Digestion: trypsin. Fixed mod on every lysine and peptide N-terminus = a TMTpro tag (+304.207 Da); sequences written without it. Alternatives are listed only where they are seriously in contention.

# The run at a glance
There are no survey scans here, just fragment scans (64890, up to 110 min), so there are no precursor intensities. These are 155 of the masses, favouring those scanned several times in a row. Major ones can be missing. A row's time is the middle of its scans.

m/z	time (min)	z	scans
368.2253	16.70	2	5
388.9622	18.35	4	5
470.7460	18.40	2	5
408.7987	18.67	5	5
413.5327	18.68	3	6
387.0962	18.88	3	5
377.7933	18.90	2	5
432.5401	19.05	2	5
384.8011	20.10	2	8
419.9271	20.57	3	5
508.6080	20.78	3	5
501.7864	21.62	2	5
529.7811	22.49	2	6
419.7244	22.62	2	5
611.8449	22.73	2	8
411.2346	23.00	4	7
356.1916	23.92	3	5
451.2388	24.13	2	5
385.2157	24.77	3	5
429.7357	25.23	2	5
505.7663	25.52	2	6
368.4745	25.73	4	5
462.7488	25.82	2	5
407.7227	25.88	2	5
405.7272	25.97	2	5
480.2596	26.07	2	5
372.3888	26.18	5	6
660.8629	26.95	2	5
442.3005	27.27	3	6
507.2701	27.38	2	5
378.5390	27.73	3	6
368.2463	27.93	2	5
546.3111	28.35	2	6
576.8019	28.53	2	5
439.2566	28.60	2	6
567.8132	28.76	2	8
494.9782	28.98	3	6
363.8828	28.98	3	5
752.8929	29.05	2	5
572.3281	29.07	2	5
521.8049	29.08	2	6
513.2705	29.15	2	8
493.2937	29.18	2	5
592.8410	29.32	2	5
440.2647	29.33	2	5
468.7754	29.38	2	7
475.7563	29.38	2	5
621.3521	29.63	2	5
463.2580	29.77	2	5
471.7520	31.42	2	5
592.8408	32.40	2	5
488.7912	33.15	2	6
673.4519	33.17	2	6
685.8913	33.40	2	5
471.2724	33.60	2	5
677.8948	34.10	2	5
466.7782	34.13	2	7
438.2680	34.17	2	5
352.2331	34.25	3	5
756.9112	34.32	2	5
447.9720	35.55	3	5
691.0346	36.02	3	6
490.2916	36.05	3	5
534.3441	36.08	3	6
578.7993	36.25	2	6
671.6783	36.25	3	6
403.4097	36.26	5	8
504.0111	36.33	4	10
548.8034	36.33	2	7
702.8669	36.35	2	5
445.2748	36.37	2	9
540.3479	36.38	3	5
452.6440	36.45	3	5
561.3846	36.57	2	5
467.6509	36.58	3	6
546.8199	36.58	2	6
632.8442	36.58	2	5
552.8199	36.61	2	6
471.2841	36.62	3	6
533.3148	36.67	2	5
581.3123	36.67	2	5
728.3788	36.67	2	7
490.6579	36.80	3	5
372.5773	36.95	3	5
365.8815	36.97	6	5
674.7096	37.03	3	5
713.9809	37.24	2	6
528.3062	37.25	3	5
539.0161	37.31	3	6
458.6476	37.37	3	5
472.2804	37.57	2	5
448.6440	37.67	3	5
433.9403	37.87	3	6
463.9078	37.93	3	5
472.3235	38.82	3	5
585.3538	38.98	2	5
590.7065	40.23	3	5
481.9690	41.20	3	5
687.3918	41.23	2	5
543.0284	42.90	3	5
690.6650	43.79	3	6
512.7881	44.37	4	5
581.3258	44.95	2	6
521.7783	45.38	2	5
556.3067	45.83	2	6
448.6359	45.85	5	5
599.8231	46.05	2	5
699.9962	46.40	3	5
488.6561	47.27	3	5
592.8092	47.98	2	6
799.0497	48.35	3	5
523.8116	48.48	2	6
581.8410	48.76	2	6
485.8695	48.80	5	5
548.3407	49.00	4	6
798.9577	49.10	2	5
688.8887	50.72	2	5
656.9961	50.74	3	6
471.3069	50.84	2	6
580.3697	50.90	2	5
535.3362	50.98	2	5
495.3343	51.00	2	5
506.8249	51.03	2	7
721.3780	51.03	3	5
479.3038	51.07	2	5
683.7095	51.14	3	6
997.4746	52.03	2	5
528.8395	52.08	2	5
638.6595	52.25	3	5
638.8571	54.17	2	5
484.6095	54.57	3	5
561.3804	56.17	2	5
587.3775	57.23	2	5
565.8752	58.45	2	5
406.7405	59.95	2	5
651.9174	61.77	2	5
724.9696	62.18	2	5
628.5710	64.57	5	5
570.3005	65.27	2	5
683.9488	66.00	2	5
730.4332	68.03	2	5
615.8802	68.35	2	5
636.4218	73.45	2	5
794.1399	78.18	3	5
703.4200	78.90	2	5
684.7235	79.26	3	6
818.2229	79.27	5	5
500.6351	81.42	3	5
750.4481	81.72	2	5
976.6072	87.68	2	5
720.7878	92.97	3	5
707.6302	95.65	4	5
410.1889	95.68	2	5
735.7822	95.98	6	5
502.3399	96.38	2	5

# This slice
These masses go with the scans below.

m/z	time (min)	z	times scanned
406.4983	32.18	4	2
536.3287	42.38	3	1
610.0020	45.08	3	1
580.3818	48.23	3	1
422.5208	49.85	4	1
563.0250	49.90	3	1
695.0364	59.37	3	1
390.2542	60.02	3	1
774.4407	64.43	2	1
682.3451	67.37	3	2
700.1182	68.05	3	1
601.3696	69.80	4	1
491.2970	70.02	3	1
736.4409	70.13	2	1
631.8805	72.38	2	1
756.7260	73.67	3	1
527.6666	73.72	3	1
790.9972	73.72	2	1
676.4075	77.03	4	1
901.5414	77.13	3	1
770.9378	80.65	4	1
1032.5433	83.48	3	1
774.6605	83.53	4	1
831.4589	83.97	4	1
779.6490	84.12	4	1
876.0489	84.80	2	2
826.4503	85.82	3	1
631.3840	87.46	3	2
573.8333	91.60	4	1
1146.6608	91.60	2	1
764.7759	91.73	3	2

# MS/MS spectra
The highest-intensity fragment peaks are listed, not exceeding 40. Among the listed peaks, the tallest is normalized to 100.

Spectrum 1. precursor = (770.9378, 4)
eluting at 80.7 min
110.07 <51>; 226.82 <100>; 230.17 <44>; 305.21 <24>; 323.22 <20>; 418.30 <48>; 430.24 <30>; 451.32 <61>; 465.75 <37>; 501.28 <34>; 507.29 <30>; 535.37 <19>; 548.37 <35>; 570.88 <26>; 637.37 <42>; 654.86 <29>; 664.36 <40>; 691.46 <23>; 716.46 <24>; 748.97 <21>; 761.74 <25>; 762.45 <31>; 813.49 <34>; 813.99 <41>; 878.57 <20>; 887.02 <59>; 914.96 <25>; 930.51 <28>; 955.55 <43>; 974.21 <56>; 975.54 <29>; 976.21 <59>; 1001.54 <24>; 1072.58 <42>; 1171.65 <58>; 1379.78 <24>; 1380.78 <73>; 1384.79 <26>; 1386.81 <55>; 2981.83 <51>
Proposed peptide: AMIE[-18.0106]AGAAAVHFEDQLASVKK
Certainty: high
Could also be: none in contention
Identified fragments:
y1: 451.32
y4++: 535.37
y5++: 570.88
y7++: 691.46
y8++: 748.97
y9++: 813.49
y10++: 887.02
y11++: 955.55
y11+++: 637.37
b2: 507.29
b7: 930.51
b8: 1001.54
b9: 1072.58
b10: 1171.65
b11++: 654.86
imm(H): 110.07
whole tag: 305.21
y9++ M+1: 813.99

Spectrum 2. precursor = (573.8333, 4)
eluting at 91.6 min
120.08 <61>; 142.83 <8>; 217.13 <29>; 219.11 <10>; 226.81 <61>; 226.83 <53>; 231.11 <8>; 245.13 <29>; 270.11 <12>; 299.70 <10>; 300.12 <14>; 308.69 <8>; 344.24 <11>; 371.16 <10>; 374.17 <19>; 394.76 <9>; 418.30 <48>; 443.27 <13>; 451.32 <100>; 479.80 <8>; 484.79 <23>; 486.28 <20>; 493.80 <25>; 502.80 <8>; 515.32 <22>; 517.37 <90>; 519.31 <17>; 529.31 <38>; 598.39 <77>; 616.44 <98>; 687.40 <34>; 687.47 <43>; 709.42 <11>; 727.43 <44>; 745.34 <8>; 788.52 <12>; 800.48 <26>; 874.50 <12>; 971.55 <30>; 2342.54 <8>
Proposed peptide: LVVATDTAFVPFEFK
Certainty: very high
Could also be: none in contention
Identified fragments:
y1: 451.32
y2: 598.39
y2++: 299.70
y3: 727.43
y4: 874.50
y5: 971.55
y5++: 486.28
b1: 418.30
b2: 517.37
b3: 616.44
b4: 687.47
b5: 788.52
y3-H2O: 709.42
internal PF-CO: 217.13
internal AF: 219.11
internal PF: 245.13
internal PFE: 374.17
imm(F): 120.08

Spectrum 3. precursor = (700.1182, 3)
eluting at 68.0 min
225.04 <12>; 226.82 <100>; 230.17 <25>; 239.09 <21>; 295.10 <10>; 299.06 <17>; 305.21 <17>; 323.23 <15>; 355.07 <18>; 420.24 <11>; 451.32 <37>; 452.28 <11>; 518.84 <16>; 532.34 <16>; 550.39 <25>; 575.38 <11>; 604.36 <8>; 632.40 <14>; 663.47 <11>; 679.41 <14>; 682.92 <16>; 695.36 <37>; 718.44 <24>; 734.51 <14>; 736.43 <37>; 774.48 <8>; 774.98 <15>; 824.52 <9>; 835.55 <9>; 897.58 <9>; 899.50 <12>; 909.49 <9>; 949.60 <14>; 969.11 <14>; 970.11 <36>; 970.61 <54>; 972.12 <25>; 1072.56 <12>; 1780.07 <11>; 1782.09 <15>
Proposed peptide: DIAKINTAIVK
Certainty: very high
Could also be: none in contention
Identified fragments:
y1: 451.32
y2: 550.39
y3: 663.47
y4: 734.51
y5: 835.55
y6: 949.60
b1: 420.24
b3: 604.36
b4++: 518.84
b5++: 575.38
b6++: 632.40
b7++: 682.92
b8++: 718.44
b9++: 774.98
b10++: 824.52
whole tag: 305.21
Apparently also in the isolation window: NIFGYQYTIPTHQGR (3+, m/z 700.37): b2 532.34, b3 679.41, y6 695.36, b4 736.43, b5 899.50, y8 909.49, y9 1072.56

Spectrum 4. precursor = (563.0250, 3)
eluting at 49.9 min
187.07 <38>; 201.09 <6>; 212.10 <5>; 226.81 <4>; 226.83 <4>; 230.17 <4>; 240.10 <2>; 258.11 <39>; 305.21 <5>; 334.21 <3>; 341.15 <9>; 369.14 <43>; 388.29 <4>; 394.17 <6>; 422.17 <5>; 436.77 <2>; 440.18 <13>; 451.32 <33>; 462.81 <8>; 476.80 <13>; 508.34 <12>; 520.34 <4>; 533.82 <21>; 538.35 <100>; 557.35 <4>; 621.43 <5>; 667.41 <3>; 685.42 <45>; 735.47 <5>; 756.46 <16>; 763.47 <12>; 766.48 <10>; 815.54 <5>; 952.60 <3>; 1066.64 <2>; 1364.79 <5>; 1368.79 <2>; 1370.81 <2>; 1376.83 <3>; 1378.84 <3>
Proposed peptide: RAGLLHNIGK
Certainty: very high
Could also be: none in contention
Identified fragments:
y1: 451.32
y2: 508.34
y3: 621.43
y4: 735.47
y5++: 436.77
b5: 815.54
b6: 952.60
b6++: 476.80
b7: 1066.64
b7++: 533.82
precursor-NH3+++: 557.35
whole tag: 305.21

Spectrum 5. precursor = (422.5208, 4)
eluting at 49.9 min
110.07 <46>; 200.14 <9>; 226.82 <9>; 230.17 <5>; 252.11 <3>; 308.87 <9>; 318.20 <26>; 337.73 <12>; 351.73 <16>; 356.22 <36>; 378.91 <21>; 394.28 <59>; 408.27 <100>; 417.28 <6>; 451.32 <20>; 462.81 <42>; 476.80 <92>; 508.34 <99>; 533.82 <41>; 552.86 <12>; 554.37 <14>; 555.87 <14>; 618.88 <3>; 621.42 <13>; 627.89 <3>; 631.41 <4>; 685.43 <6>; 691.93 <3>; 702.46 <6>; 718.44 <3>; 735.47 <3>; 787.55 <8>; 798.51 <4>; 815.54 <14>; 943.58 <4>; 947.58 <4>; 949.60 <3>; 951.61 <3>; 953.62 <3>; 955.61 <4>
The same neutral mass as scan 4, at another charge and at about the same time. Shared peaks include that scan's b5, b6++, b7++, y1, y2, y3 and y4.
Proposed peptide: RAGLLHNIGK
Certainty: very high
Could also be: none in contention
Identified fragments:
y1: 451.32
y2: 508.34
y3: 621.42
y4: 735.47
b4: 702.46
b4++: 351.73
b5: 815.54
b5++: 408.27
b6++: 476.80
b6+++: 318.20
b7++: 533.82
b7+++: 356.22
b9++: 618.88
y4-NH3: 718.44
b4-NH3: 685.43
b5-NH3: 798.51
a5: 787.55
internal HN: 252.11
imm(H): 110.07

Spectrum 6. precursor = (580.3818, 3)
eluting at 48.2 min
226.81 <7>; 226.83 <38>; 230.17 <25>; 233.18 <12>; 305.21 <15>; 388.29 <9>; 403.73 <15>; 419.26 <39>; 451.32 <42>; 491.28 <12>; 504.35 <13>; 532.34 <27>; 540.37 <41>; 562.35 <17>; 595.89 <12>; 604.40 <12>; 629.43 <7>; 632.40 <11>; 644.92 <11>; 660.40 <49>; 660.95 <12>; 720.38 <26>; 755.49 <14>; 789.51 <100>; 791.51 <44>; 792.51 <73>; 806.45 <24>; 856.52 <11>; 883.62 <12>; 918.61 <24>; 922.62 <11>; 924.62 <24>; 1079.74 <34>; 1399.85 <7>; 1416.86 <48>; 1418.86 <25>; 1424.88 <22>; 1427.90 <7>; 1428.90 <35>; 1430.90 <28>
Proposed peptide: NIQPVKK
Certainty: very high
Could also be: none in contention
Identified fragments:
y1: 451.32
y2: 883.62
y4: 1079.74
y4++: 540.37
y5++: 604.40
y6++: 660.95
b1: 419.26
b2: 532.34
b3: 660.40
b5: 856.52
b6++: 644.92
y5-NH3++: 595.89
a2: 504.35
a3: 632.40
internal PVK: 629.43
whole tag: 305.21

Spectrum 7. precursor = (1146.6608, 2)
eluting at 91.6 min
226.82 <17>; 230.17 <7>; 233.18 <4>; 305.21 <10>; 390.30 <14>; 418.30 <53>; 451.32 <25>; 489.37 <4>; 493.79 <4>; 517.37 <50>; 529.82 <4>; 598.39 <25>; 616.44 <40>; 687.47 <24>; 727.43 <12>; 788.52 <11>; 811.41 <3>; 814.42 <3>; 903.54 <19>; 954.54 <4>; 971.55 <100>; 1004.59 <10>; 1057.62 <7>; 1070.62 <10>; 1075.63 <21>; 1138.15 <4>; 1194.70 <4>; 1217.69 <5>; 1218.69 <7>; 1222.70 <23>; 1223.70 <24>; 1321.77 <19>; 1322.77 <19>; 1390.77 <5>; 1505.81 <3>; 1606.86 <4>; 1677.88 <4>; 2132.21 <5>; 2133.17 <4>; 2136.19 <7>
Same neutral mass as scan 2, at another charge and at about the same time. Recurring here: scan 2's b2, b3, b4, b5, y1, y2, y3 and y5.
Proposed peptide: LVVATDTAFVPFEFK
Certainty: very high
Could also be: none in contention
Identified fragments:
y1: 451.32
y2: 598.39
y3: 727.43
y5: 971.55
y6: 1070.62
y7: 1217.69
b1: 418.30
b2: 517.37
b3: 616.44
b4: 687.47
b5: 788.52
b6: 903.54
b7: 1004.59
b8: 1075.63
b9: 1222.70
b10: 1321.77
b8-H2O: 1057.62
a1: 390.30
a2: 489.37
a9: 1194.70
precursor-NH3++: 1138.15
whole tag: 305.21
b9 M+1: 1223.70
b10 M+1: 1322.77

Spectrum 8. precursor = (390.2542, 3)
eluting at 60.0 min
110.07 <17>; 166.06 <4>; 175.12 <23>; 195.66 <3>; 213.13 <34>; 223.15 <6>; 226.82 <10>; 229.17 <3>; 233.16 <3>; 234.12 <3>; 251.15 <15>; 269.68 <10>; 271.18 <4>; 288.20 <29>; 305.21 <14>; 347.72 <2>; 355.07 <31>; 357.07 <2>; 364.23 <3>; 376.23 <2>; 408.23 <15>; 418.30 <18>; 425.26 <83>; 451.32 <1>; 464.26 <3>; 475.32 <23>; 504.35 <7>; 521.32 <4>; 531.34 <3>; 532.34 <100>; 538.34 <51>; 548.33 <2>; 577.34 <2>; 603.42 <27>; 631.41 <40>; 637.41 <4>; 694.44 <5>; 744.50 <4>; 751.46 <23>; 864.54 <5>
Proposed peptide: LGGVIHIR
Certainty: very high
Could also be: none in contention
Identified fragments:
y1: 175.12
y2: 288.20
y3: 425.26
y3++: 213.13
y4: 538.34
y4++: 269.68
y5: 637.41
y6: 694.44
y6++: 347.72
y7: 751.46
y7++: 376.23
b1: 418.30
b2: 475.32
b3: 532.34
b4: 631.41
b5: 744.50
y2-NH3: 271.18
y3-NH3: 408.23
y4-NH3: 521.32
a3: 504.35
a4: 603.42
internal IH-CO: 223.15
internal IH: 251.15
internal IHI: 364.23
imm(H): 110.07
whole tag: 305.21

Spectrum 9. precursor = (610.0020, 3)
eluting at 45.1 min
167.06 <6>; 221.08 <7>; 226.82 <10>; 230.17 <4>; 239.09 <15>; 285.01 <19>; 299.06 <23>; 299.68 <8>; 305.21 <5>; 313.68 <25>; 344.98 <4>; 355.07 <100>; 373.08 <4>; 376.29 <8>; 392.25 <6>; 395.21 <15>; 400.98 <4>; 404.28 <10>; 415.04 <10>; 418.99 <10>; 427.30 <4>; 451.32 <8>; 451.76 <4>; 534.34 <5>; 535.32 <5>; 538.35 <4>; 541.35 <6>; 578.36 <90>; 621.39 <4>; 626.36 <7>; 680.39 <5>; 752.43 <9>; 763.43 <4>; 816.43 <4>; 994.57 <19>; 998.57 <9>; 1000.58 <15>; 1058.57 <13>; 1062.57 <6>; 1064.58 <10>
Proposed peptide: SPHYIVM[+15.9949]NDK
Certainty: high
Could also be: none in contention
Identified fragments:
y1: 451.32
y3: 680.39
b1: 392.25
b3: 626.36
b3++: 313.68
b4++: 395.21
b5++: 451.76
y4-CH4SO: 763.43
whole tag: 305.21

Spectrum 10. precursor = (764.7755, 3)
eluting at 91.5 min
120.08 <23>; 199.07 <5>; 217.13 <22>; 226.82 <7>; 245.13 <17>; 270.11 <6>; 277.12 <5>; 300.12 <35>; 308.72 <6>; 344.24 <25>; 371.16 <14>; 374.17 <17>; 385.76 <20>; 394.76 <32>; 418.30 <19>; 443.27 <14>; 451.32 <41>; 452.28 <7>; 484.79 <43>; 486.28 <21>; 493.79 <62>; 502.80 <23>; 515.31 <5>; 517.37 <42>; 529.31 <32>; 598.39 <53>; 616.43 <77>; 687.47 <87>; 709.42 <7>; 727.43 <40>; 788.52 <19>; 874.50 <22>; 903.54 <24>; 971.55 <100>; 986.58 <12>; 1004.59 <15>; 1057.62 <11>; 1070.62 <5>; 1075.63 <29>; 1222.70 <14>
Same neutral mass as scan 2, in a different charge state and at about the same time. The peaks in common include scan 2's b4, b5, y1, y2, y3, y4, y5 and y5++.
Proposed peptide: LVVATDTAFVPFEFK
Certainty: very high
Could also be: none in contention
Identified fragments:
y1: 451.32
y2: 598.39
y3: 727.43
y4: 874.50
y5: 971.55
y5++: 486.28
y6: 1070.62
b1: 418.30
b2: 517.37
b3: 616.43
b4: 687.47
b5: 788.52
b6: 903.54
b7: 1004.59
b8: 1075.63
b9: 1222.70
y3-H2O: 709.42
b7-H2O: 986.58
b8-H2O: 1057.62
internal PF-CO: 217.13
internal PF: 245.13
internal FE: 277.12
internal PFE: 374.17
imm(F): 120.08

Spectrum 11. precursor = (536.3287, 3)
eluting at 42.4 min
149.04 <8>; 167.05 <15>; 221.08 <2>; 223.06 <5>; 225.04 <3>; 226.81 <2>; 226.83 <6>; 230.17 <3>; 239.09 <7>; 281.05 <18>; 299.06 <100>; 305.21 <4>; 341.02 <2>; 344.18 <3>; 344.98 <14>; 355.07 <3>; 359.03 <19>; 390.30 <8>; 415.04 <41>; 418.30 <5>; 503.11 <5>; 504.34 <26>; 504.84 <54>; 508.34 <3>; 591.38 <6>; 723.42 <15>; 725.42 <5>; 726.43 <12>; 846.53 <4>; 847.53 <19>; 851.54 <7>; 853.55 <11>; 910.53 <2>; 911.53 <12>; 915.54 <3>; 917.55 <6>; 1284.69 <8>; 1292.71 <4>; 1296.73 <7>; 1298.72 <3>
Proposed peptide: HMNIKVTR
Certainty: low
Could also be: none in contention
Identified fragments:
b3++: 344.18
whole tag: 305.21

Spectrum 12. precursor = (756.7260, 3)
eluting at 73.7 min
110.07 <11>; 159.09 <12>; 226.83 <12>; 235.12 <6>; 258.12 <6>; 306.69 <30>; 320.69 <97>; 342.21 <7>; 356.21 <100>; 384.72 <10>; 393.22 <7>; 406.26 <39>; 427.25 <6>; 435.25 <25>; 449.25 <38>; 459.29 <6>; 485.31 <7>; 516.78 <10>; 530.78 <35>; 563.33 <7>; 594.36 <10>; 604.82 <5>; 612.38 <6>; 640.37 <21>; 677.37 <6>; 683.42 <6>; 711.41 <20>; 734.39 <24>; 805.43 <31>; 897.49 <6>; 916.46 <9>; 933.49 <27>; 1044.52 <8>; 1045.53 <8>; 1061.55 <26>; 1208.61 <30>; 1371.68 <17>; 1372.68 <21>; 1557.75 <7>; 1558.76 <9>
Proposed peptide: TPHAWYFQQAGNGIFAR
Certainty: very high
Could also be: none in contention
Identified fragments:
y3: 393.22
y5: 563.33
y6: 677.37
y7: 734.39
y8: 805.43
y9: 933.49
y10: 1061.55
y11: 1208.61
y11++: 604.82
y12: 1371.68
y13: 1557.75
b1: 406.26
b3: 640.37
b3++: 320.69
b4: 711.41
b4++: 356.21
b5: 897.49
b5++: 449.25
b6++: 530.78
y9-NH3: 916.46
y10-NH3: 1044.52
b2-H2O: 485.31
a3: 612.38
a4: 683.42
internal PH: 235.12
internal AW: 258.12
imm(H): 110.07
imm(W): 159.09
y10-NH3 M+1: 1045.53
y12 M+1: 1372.68
y13 M+1: 1558.76

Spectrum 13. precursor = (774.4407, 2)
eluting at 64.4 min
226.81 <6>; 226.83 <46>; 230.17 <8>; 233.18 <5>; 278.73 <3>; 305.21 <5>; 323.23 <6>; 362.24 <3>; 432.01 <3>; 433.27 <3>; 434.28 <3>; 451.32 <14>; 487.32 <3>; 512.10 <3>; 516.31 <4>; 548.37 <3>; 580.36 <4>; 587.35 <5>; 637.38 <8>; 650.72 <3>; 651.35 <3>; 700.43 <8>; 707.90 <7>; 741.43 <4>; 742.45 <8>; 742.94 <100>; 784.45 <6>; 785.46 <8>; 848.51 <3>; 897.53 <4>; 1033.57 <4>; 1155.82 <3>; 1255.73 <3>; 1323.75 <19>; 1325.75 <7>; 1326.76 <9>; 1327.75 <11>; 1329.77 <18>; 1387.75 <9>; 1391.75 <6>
Proposed peptide: GAM[+15.9949]ALFGEK
Certainty: high
Could also be: none in contention
Identified fragments:
y1: 451.32
y2: 580.36
y3: 637.38
y4: 784.45
b1: 362.24
b2: 433.27
b4: 651.35
b3-CH4SO: 516.31
b4-CH4SO: 587.35
b5-CH4SO: 700.43
precursor-CH4SO++: 742.45
whole tag: 305.21

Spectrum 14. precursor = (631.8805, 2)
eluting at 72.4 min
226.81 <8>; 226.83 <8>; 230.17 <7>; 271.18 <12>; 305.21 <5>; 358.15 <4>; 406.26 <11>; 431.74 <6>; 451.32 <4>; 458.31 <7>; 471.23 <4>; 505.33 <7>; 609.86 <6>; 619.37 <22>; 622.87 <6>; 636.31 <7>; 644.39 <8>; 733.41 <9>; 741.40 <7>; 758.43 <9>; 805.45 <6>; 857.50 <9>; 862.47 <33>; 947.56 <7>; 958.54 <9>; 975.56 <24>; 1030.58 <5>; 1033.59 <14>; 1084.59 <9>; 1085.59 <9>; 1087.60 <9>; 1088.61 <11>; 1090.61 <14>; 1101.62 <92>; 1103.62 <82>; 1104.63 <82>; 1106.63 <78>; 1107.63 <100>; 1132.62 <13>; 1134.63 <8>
Proposed peptide: TVNWGLIR
Certainty: low
Could also be: TVNWGLLR - very low; TVNWGILR - very low
Identified fragments (first sequence):
y4: 458.31
y5: 644.39
y6: 758.43
y7: 857.50
b1: 406.26
b2: 505.33
b3: 619.37
b4: 805.45
b5: 862.47
b6: 975.56
y2-NH3: 271.18
y6-NH3: 741.40
a6: 947.56
precursor-H2O++: 622.87
internal NWG: 358.15
internal NWGL: 471.23
whole tag: 305.21

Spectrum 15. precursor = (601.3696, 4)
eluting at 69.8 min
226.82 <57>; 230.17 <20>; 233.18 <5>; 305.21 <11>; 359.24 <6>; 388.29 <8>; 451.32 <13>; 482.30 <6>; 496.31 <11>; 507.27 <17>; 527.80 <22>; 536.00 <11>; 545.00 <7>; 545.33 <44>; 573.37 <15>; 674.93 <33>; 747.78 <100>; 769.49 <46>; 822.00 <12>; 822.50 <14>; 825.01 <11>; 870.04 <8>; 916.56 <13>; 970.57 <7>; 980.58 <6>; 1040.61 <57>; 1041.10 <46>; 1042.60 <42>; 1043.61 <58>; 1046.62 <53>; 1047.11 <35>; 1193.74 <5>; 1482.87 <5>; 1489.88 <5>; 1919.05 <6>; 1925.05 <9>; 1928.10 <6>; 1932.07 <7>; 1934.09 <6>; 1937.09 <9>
Proposed peptide: SDKDKFPVTLAIR
Certainty: very high
Could also be: none in contention
Identified fragments:
y3: 359.24
y5: 573.37
y7: 769.49
y8: 916.56
y9++: 674.93
b2: 507.27
b4++: 527.80
b5+++: 496.31
b6+++: 545.33
internal PVTLA: 482.30
whole tag: 305.21

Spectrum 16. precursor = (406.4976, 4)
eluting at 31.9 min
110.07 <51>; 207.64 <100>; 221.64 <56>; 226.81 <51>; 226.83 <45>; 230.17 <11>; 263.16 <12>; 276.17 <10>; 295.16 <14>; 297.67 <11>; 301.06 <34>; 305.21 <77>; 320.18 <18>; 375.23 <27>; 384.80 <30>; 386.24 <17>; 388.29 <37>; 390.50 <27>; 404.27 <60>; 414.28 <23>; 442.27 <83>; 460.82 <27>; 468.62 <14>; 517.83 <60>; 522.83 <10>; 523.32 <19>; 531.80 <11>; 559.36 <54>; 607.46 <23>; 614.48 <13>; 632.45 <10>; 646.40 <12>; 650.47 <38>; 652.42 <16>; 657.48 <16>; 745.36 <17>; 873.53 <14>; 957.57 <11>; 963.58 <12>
Proposed peptide: HM[+15.9949]NIKVTR
Certainty: very high
Could also be: none in contention
Identified fragments:
y2: 276.17
y3: 375.23
y4++: 404.27
y5++: 460.82
y6++: 517.83
b1: 442.27
b1++: 221.64
b2++: 295.16
a1: 414.28
precursor-CH4SO++++: 390.50
imm(H): 110.07
whole tag: 305.21

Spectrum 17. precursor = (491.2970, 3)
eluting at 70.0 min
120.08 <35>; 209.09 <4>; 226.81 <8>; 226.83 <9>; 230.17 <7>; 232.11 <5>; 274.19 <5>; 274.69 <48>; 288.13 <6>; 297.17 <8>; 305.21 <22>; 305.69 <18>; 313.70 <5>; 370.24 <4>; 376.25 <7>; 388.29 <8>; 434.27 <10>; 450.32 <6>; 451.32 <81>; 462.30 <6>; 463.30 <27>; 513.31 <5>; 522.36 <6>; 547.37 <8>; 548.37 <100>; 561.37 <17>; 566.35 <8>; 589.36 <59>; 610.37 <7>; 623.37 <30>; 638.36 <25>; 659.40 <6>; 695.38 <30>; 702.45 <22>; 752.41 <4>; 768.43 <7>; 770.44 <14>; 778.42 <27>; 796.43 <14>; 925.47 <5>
Proposed peptide: ANVLFGDK
Certainty: very high
Could also be: none in contention
Identified fragments:
y1: 451.32
y2: 566.35
y3: 623.37
y4: 770.44
b1: 376.25
b3: 589.36
b4: 702.45
a2: 462.30
a3: 561.37
imm(F): 120.08
whole tag: 305.21

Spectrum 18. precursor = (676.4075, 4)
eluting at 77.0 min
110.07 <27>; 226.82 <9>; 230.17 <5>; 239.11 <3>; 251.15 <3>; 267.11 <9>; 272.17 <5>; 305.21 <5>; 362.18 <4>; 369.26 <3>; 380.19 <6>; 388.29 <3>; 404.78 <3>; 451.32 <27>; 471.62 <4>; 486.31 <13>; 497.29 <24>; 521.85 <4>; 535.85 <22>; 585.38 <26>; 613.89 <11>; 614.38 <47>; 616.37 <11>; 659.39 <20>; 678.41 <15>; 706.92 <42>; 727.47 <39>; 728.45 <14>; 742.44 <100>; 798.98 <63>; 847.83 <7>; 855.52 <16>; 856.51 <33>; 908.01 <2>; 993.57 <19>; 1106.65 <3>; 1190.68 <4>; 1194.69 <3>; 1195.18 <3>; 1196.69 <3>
Proposed peptide: KAYVVGEGALIHELYK
Certainty: very high
Could also be: none in contention
Identified fragments:
y1: 451.32
y2: 614.38
y3: 727.47
y4: 856.51
y5: 993.57
y5++: 497.29
y6: 1106.65
b1++: 369.26
b2++: 404.78
b3++: 486.31
b4++: 535.85
b5++: 585.38
b6++: 613.89
b7++: 678.41
b8++: 706.92
b9++: 742.44
b10++: 798.98
b11++: 855.52
b12+++: 616.37
b13+++: 659.39
internal HE-CO: 239.11
internal IH: 251.15
internal HE: 267.11
internal IHE-H2O: 362.18
internal IHE: 380.19
imm(H): 110.07
whole tag: 305.21

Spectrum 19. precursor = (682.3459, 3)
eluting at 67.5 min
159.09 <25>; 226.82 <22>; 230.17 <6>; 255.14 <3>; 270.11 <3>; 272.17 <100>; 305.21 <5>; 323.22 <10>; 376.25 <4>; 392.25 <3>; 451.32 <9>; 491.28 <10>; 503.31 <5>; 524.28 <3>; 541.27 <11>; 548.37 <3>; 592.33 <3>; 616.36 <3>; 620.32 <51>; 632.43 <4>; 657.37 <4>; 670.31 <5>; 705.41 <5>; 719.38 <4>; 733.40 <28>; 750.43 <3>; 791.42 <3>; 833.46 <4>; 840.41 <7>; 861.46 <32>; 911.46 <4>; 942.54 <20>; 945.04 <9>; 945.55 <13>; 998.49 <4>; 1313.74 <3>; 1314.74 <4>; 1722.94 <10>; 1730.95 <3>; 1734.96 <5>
Proposed peptide: ADQ[+0.9840]IQWSAGIEPGDPR
Certainty: very high
Could also be: none in contention
Identified fragments:
y2: 272.17
y5: 541.27
y6: 670.31
y8: 840.41
y9: 911.46
y10: 998.49
b1: 376.25
b2: 491.28
b3: 620.32
b4: 733.40
b5: 861.46
y2-NH3: 255.14
a3: 592.33
a4: 705.41
a5: 833.46
internal PGD: 270.11
imm(W): 159.09
whole tag: 305.21

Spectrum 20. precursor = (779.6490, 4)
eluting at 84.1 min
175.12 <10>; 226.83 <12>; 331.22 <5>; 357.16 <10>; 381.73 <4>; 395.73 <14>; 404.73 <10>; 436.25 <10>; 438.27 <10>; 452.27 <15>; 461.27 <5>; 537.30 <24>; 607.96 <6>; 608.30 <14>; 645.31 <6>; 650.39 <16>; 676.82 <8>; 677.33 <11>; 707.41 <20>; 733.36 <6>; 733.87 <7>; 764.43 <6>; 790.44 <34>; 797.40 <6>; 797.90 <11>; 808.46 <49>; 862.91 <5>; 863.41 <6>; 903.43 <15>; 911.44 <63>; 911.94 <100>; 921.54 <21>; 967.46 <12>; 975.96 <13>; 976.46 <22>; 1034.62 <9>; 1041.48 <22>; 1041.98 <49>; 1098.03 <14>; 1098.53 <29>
Proposed peptide: MTIGTILMEPMQIHNIGENNNERR
Certainty: very high
Could also be: none in contention
Identified fragments:
y1: 175.12
y2: 331.22
y10++: 608.30
y11++: 676.82
y12++: 733.36
y13++: 797.40
y14++: 862.91
y15++: 911.44
y15+++: 607.96
y16++: 975.96
y17++: 1041.48
y18++: 1098.03
b1: 436.25
b2: 537.30
b3: 650.39
b4: 707.41
b5: 808.46
b6: 921.54
b7: 1034.62
y16-NH3++: 967.46
b5-H2O: 790.44
internal PMQ: 357.16
y11++ M+1: 677.33
y12++ M+1: 733.87
y13++ M+1: 797.90
y14++ M+1: 863.41
y15++ M+1: 911.94
y16++ M+1: 976.46
y17++ M+1: 1041.98
y18++ M+1: 1098.53

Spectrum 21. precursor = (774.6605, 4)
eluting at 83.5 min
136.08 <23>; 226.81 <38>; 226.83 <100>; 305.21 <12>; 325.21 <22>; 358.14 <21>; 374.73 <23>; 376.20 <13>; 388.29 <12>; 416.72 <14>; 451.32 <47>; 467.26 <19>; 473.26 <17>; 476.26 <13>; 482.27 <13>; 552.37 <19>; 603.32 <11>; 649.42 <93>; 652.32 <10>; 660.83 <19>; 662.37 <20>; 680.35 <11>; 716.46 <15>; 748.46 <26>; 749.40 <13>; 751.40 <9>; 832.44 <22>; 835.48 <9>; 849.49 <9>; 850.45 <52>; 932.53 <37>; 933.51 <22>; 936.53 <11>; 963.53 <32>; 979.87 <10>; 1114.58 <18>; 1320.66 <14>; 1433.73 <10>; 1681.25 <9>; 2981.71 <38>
Proposed peptide: ELDSTIQNDLLAGEGGLESAEPTK
Certainty: high
Could also be: none in contention
Identified fragments:
y1: 451.32
y2: 552.37
y3: 649.42
y3++: 325.21
y5: 849.49
y6: 936.53
b3: 662.37
b4: 749.40
b5: 850.45
b6: 963.53
b9: 1320.66
b10: 1433.73
y19-H2O++: 1114.58
b5-H2O: 832.44
internal QND: 358.14
whole tag: 305.21

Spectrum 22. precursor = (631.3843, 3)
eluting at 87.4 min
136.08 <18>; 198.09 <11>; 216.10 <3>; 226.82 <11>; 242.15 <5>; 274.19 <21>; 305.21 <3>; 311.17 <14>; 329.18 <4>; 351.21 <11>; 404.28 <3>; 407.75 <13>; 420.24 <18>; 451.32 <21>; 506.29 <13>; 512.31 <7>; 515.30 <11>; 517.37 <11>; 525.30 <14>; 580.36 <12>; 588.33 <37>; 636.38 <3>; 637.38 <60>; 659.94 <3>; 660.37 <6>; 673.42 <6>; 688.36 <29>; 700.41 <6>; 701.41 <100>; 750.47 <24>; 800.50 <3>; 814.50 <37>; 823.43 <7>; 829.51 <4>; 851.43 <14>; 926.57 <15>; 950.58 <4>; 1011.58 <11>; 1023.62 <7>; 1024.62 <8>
Proposed peptide: DPALIQSLLGEK
Certainty: very high
Could also be: none in contention
Identified fragments:
y1: 451.32
y2: 580.36
y3: 637.38
y4: 750.47
y6: 950.58
b1: 420.24
b3: 588.33
b4: 701.41
b5: 814.50
b7-H2O: 1011.58
a4: 673.42
internal QS-H2O: 198.09
internal QS: 216.10
internal IQ: 242.15
internal IQS-H2O: 311.17
internal IQS: 329.18
whole tag: 305.21

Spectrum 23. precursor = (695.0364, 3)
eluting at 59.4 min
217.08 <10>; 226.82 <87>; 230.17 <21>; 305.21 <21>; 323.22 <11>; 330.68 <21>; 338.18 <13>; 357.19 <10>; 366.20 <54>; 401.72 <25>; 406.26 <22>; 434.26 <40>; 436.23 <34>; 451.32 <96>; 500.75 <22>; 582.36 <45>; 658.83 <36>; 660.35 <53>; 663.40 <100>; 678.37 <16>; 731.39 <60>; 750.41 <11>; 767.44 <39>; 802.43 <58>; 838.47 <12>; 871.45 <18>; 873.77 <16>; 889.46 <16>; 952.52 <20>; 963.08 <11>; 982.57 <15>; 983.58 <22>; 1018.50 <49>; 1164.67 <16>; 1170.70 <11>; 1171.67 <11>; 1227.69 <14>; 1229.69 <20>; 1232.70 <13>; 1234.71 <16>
Proposed peptide: EPEAASELNAANMK
Certainty: very high
Could also be: none in contention
Identified fragments:
y1: 451.32
y2: 582.36
y4: 767.44
y5: 838.47
y6: 952.52
b1: 434.26
b3: 660.35
b4: 731.39
b5: 802.43
b6: 889.46
b7: 1018.50
y4-NH3: 750.41
b6-H2O: 871.45
a1: 406.26
internal SE: 217.08
whole tag: 305.21

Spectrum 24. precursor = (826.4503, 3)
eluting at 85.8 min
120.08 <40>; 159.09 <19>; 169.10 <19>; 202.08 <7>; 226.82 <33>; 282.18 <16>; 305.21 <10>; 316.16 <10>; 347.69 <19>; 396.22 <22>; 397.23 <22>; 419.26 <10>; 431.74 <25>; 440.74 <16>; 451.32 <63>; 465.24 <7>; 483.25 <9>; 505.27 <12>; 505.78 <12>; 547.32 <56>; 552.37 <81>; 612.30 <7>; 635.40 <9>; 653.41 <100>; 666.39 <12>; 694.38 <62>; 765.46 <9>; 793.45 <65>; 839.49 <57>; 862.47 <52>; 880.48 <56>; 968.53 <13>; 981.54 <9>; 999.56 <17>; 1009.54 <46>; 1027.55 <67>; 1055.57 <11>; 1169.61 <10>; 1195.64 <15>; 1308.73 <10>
Proposed peptide: NQFVSFPALNSEWTTK
Certainty: very high
Could also be: none in contention
Identified fragments:
y1: 451.32
y2: 552.37
y3: 653.41
y4: 839.49
y5: 968.53
y6: 1055.57
y7: 1169.61
b1: 419.26
b2: 547.32
b3: 694.38
b4: 793.45
b5: 880.48
b6: 1027.55
b8: 1195.64
b9: 1308.73
y3-H2O: 635.40
b5-H2O: 862.47
b6-H2O: 1009.54
a3: 666.39
a4: 765.46
a6: 999.56
internal PA: 169.10
internal NS: 202.08
internal PAL: 282.18
internal FPA: 316.16
internal PALN: 396.22
internal PALNS: 483.25
internal PALNSE: 612.30
imm(F): 120.08
imm(W): 159.09
whole tag: 305.21

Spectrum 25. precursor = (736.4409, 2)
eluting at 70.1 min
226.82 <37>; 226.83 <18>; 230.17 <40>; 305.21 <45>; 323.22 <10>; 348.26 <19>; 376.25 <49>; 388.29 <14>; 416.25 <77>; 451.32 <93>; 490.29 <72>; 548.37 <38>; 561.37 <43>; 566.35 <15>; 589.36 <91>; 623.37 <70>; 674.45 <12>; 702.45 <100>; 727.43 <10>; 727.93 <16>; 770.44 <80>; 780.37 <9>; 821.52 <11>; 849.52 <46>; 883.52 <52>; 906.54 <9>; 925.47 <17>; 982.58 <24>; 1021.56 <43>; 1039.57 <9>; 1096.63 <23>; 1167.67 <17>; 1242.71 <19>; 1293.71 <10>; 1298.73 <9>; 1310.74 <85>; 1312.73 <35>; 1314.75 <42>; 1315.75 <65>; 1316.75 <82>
Same neutral mass as scan 17, in a different charge state and at about the same time. The peaks in common include scan 17's b1, b3, b4, y1, y2, y3 and y4.
Proposed peptide: ANVLFGDK
Certainty: very high
Could also be: none in contention
Identified fragments:
y1: 451.32
y2: 566.35
y3: 623.37
y4: 770.44
y5: 883.52
y6: 982.58
y7: 1096.63
b1: 376.25
b2: 490.29
b3: 589.36
b4: 702.45
b5: 849.52
b6: 906.54
b7: 1021.56
a1: 348.26
a3: 561.37
a4: 674.45
a5: 821.52
precursor-H2O++: 727.43
precursor-NH3++: 727.93
whole tag: 305.21

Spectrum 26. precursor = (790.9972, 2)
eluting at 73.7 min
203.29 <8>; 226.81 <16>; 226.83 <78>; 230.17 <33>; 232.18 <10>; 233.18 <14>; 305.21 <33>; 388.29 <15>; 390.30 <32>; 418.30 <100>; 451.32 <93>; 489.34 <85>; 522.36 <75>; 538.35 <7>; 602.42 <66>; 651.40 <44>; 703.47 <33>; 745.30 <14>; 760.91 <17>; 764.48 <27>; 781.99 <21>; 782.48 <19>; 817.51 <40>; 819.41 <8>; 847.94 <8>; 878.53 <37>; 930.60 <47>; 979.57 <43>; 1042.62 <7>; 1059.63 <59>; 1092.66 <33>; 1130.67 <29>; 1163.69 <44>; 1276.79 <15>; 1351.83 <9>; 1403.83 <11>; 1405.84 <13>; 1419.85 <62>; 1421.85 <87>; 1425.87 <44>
Proposed peptide: LALTNLEAK
Certainty: very high
Could also be: none in contention
Identified fragments:
y1: 451.32
y2: 522.36
y3: 651.40
y4: 764.48
y5: 878.53
y6: 979.57
y7: 1092.66
y8: 1163.69
b1: 418.30
b2: 489.34
b3: 602.42
b4: 703.47
b5: 817.51
b6: 930.60
b7: 1059.63
b8: 1130.67
a1: 390.30
precursor-H2O++: 781.99
precursor-NH3++: 782.48
whole tag: 305.21

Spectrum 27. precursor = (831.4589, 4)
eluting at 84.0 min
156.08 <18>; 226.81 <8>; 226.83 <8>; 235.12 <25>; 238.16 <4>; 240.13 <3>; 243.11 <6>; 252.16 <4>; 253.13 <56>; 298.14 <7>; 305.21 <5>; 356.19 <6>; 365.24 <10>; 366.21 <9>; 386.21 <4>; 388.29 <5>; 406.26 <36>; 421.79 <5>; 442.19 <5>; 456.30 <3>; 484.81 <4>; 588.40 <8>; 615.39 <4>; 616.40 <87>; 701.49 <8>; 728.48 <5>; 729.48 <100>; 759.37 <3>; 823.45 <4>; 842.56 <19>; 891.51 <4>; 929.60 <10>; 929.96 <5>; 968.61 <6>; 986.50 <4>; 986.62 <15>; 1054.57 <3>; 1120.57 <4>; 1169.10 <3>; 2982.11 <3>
Proposed peptide: TPLIISGPAESSTDKYYAVNQIIPH
Certainty: very high
Could also be: none in contention
Identified fragments:
y1: 156.08
y2: 253.13
y3: 366.21
y8: 891.51
y9: 1054.57
y17++: 1120.57
y18++: 1169.10
b1: 406.26
b3: 616.40
b4: 729.48
b5: 842.56
b6: 929.60
b7: 986.62
y2-H2O: 235.12
b7-H2O: 968.61
a3: 588.40
a4: 701.49
internal NQ: 243.11
internal PAE: 298.14
internal NQI: 356.19
whole tag: 305.21

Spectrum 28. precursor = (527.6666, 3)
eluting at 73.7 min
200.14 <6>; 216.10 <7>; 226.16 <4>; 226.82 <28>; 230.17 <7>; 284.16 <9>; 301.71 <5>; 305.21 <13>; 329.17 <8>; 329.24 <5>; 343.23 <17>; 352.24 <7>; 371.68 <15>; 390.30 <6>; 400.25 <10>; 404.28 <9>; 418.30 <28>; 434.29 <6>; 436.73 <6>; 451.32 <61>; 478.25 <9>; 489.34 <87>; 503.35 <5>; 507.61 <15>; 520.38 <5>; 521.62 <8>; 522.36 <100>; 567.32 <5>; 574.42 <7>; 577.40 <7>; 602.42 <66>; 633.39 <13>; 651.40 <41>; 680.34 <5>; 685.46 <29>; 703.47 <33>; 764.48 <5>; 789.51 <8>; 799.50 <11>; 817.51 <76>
The same neutral mass as scan 26, in a different charge state and at about the same time. Recurring here: scan 26's b2, b3, b4, b5, y1, y2, y3 and y4.
Proposed peptide: LALTNLEAK
Certainty: very high
Could also be: none in contention
Identified fragments:
y1: 451.32
y1++: 226.16
y2: 522.36
y3: 651.40
y4: 764.48
b1: 418.30
b2: 489.34
b3: 602.42
b4: 703.47
b5: 817.51
y3-H2O: 633.39
b4-H2O: 685.46
b5-H2O: 799.50
a1: 390.30
a3: 574.42
a5: 789.51
internal TN: 216.10
whole tag: 305.21

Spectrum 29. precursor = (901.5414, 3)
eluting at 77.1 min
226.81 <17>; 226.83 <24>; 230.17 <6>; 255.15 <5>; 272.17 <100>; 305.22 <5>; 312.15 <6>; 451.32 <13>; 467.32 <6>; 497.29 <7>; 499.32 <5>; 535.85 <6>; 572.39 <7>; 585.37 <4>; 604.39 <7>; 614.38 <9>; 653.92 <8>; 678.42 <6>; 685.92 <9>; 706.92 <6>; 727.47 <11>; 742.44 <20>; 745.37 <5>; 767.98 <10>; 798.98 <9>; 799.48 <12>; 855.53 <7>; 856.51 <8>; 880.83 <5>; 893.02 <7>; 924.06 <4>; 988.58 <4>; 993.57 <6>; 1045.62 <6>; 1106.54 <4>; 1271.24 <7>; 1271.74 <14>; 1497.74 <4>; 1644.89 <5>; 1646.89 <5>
The same neutral mass as scan 18, at another charge and at about the same time. Shared peaks include scan 18's b10++, b11++, y1, y2, y3, y4, y5 and y5++.
Proposed peptide: KAYVVGEGALIHELYK
Certainty: very high
Could also be: none in contention
Identified fragments:
y1: 451.32
y2: 614.38
y3: 727.47
y4: 856.51
y5: 993.57
y5++: 497.29
b4++: 535.85
b7++: 678.42
b8++: 706.92
b9++: 742.44
b10++: 798.98
b11++: 855.53
b12++: 924.06
b13++: 988.58
whole tag: 305.22
b10++ M+1: 799.48

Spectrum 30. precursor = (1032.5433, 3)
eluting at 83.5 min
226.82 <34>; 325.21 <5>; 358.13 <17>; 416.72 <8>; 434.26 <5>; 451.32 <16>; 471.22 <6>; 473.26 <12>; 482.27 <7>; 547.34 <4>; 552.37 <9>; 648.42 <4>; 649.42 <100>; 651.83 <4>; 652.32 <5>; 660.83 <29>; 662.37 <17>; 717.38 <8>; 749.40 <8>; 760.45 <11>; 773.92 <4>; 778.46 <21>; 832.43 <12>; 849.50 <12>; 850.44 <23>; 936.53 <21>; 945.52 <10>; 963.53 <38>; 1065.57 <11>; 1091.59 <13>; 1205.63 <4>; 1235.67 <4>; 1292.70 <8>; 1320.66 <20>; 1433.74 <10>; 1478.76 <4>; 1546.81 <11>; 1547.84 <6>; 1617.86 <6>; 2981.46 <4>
Same neutral mass as scan 21, at another charge and at about the same time. Shared peaks include that scan's b9, b10, y1, y2, y3, y3++, y5 and y6.
Proposed peptide: ELDSTIQNDLLAGEGGLESAEPTK
Certainty: very high
Could also be: none in contention
Identified fragments:
y1: 451.32
y2: 552.37
y3: 649.42
y3++: 325.21
y4: 778.46
y5: 849.50
y6: 936.53
y7: 1065.57
y9: 1235.67
y10: 1292.70
y12: 1478.76
b1: 434.26
b2: 547.34
b3: 662.37
b4: 749.40
b5: 850.44
b6: 963.53
b7: 1091.59
b8: 1205.63
b9: 1320.66
b10: 1433.74
b11: 1546.81
b12: 1617.86
y4-H2O: 760.45
b5-H2O: 832.43
b6-H2O: 945.52
internal QND: 358.13
internal IQND: 471.22

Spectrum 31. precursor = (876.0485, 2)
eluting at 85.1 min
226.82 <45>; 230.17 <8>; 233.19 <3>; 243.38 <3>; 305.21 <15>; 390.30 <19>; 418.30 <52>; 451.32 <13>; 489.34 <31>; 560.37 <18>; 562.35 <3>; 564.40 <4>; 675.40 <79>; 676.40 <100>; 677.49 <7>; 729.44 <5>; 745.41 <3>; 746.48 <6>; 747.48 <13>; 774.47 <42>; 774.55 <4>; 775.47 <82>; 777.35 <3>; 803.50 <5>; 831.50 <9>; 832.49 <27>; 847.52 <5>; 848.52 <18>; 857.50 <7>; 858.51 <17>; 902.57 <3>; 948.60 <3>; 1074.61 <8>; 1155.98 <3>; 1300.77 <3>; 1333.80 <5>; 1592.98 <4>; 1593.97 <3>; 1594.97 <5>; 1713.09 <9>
Proposed peptide: ISGLQVGDLLK
Certainty: very high
Could also be: none in contention
Identified fragments:
y1: 451.32
y2: 564.40
y3: 677.49
y6: 948.60
y10: 1333.80
b1: 418.30
b3: 562.35
b5: 803.50
b6: 902.57
b8: 1074.61
b10: 1300.77
a1: 390.30
whole tag: 305.21

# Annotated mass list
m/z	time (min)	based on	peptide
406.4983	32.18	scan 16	HM[+15.9949]NIKVTR
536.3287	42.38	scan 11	HMNIKVTR (uncertain)
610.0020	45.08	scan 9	SPHYIVM[+15.9949]NDK
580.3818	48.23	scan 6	NIQPVKK
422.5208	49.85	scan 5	RAGLLHNIGK
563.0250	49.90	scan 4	RAGLLHNIGK
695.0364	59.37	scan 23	EPEAASELNAANMK
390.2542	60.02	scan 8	LGGVIHIR
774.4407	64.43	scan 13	GAM[+15.9949]ALFGEK
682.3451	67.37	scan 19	ADQ[+0.9840]IQWSAGIEPGDPR
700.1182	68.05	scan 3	DIAKINTAIVK
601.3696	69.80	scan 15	SDKDKFPVTLAIR
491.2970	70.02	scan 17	ANVLFGDK
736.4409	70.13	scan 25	ANVLFGDK
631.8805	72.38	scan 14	TVNWGLIR (I or L uncertain)
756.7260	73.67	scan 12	TPHAWYFQQAGNGIFAR
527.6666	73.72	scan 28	LALTNLEAK
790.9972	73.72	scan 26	LALTNLEAK
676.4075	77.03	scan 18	KAYVVGEGALIHELYK
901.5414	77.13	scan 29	KAYVVGEGALIHELYK
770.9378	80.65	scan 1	AMIE[-18.0106]AGAAAVHFEDQLASVKK
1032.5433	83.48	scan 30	ELDSTIQNDLLAGEGGLESAEPTK
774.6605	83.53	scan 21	ELDSTIQNDLLAGEGGLESAEPTK
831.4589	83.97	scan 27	TPLIISGPAESSTDKYYAVNQIIPH
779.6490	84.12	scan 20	MTIGTILMEPMQIHNIGENNNERR
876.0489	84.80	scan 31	ISGLQVGDLLK
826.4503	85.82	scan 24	NQFVSFPALNSEWTTK
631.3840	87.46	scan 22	DPALIQSLLGEK
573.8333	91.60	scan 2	LVVATDTAFVPFEFK
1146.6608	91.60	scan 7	LVVATDTAFVPFEFK
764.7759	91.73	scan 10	LVVATDTAFVPFEFK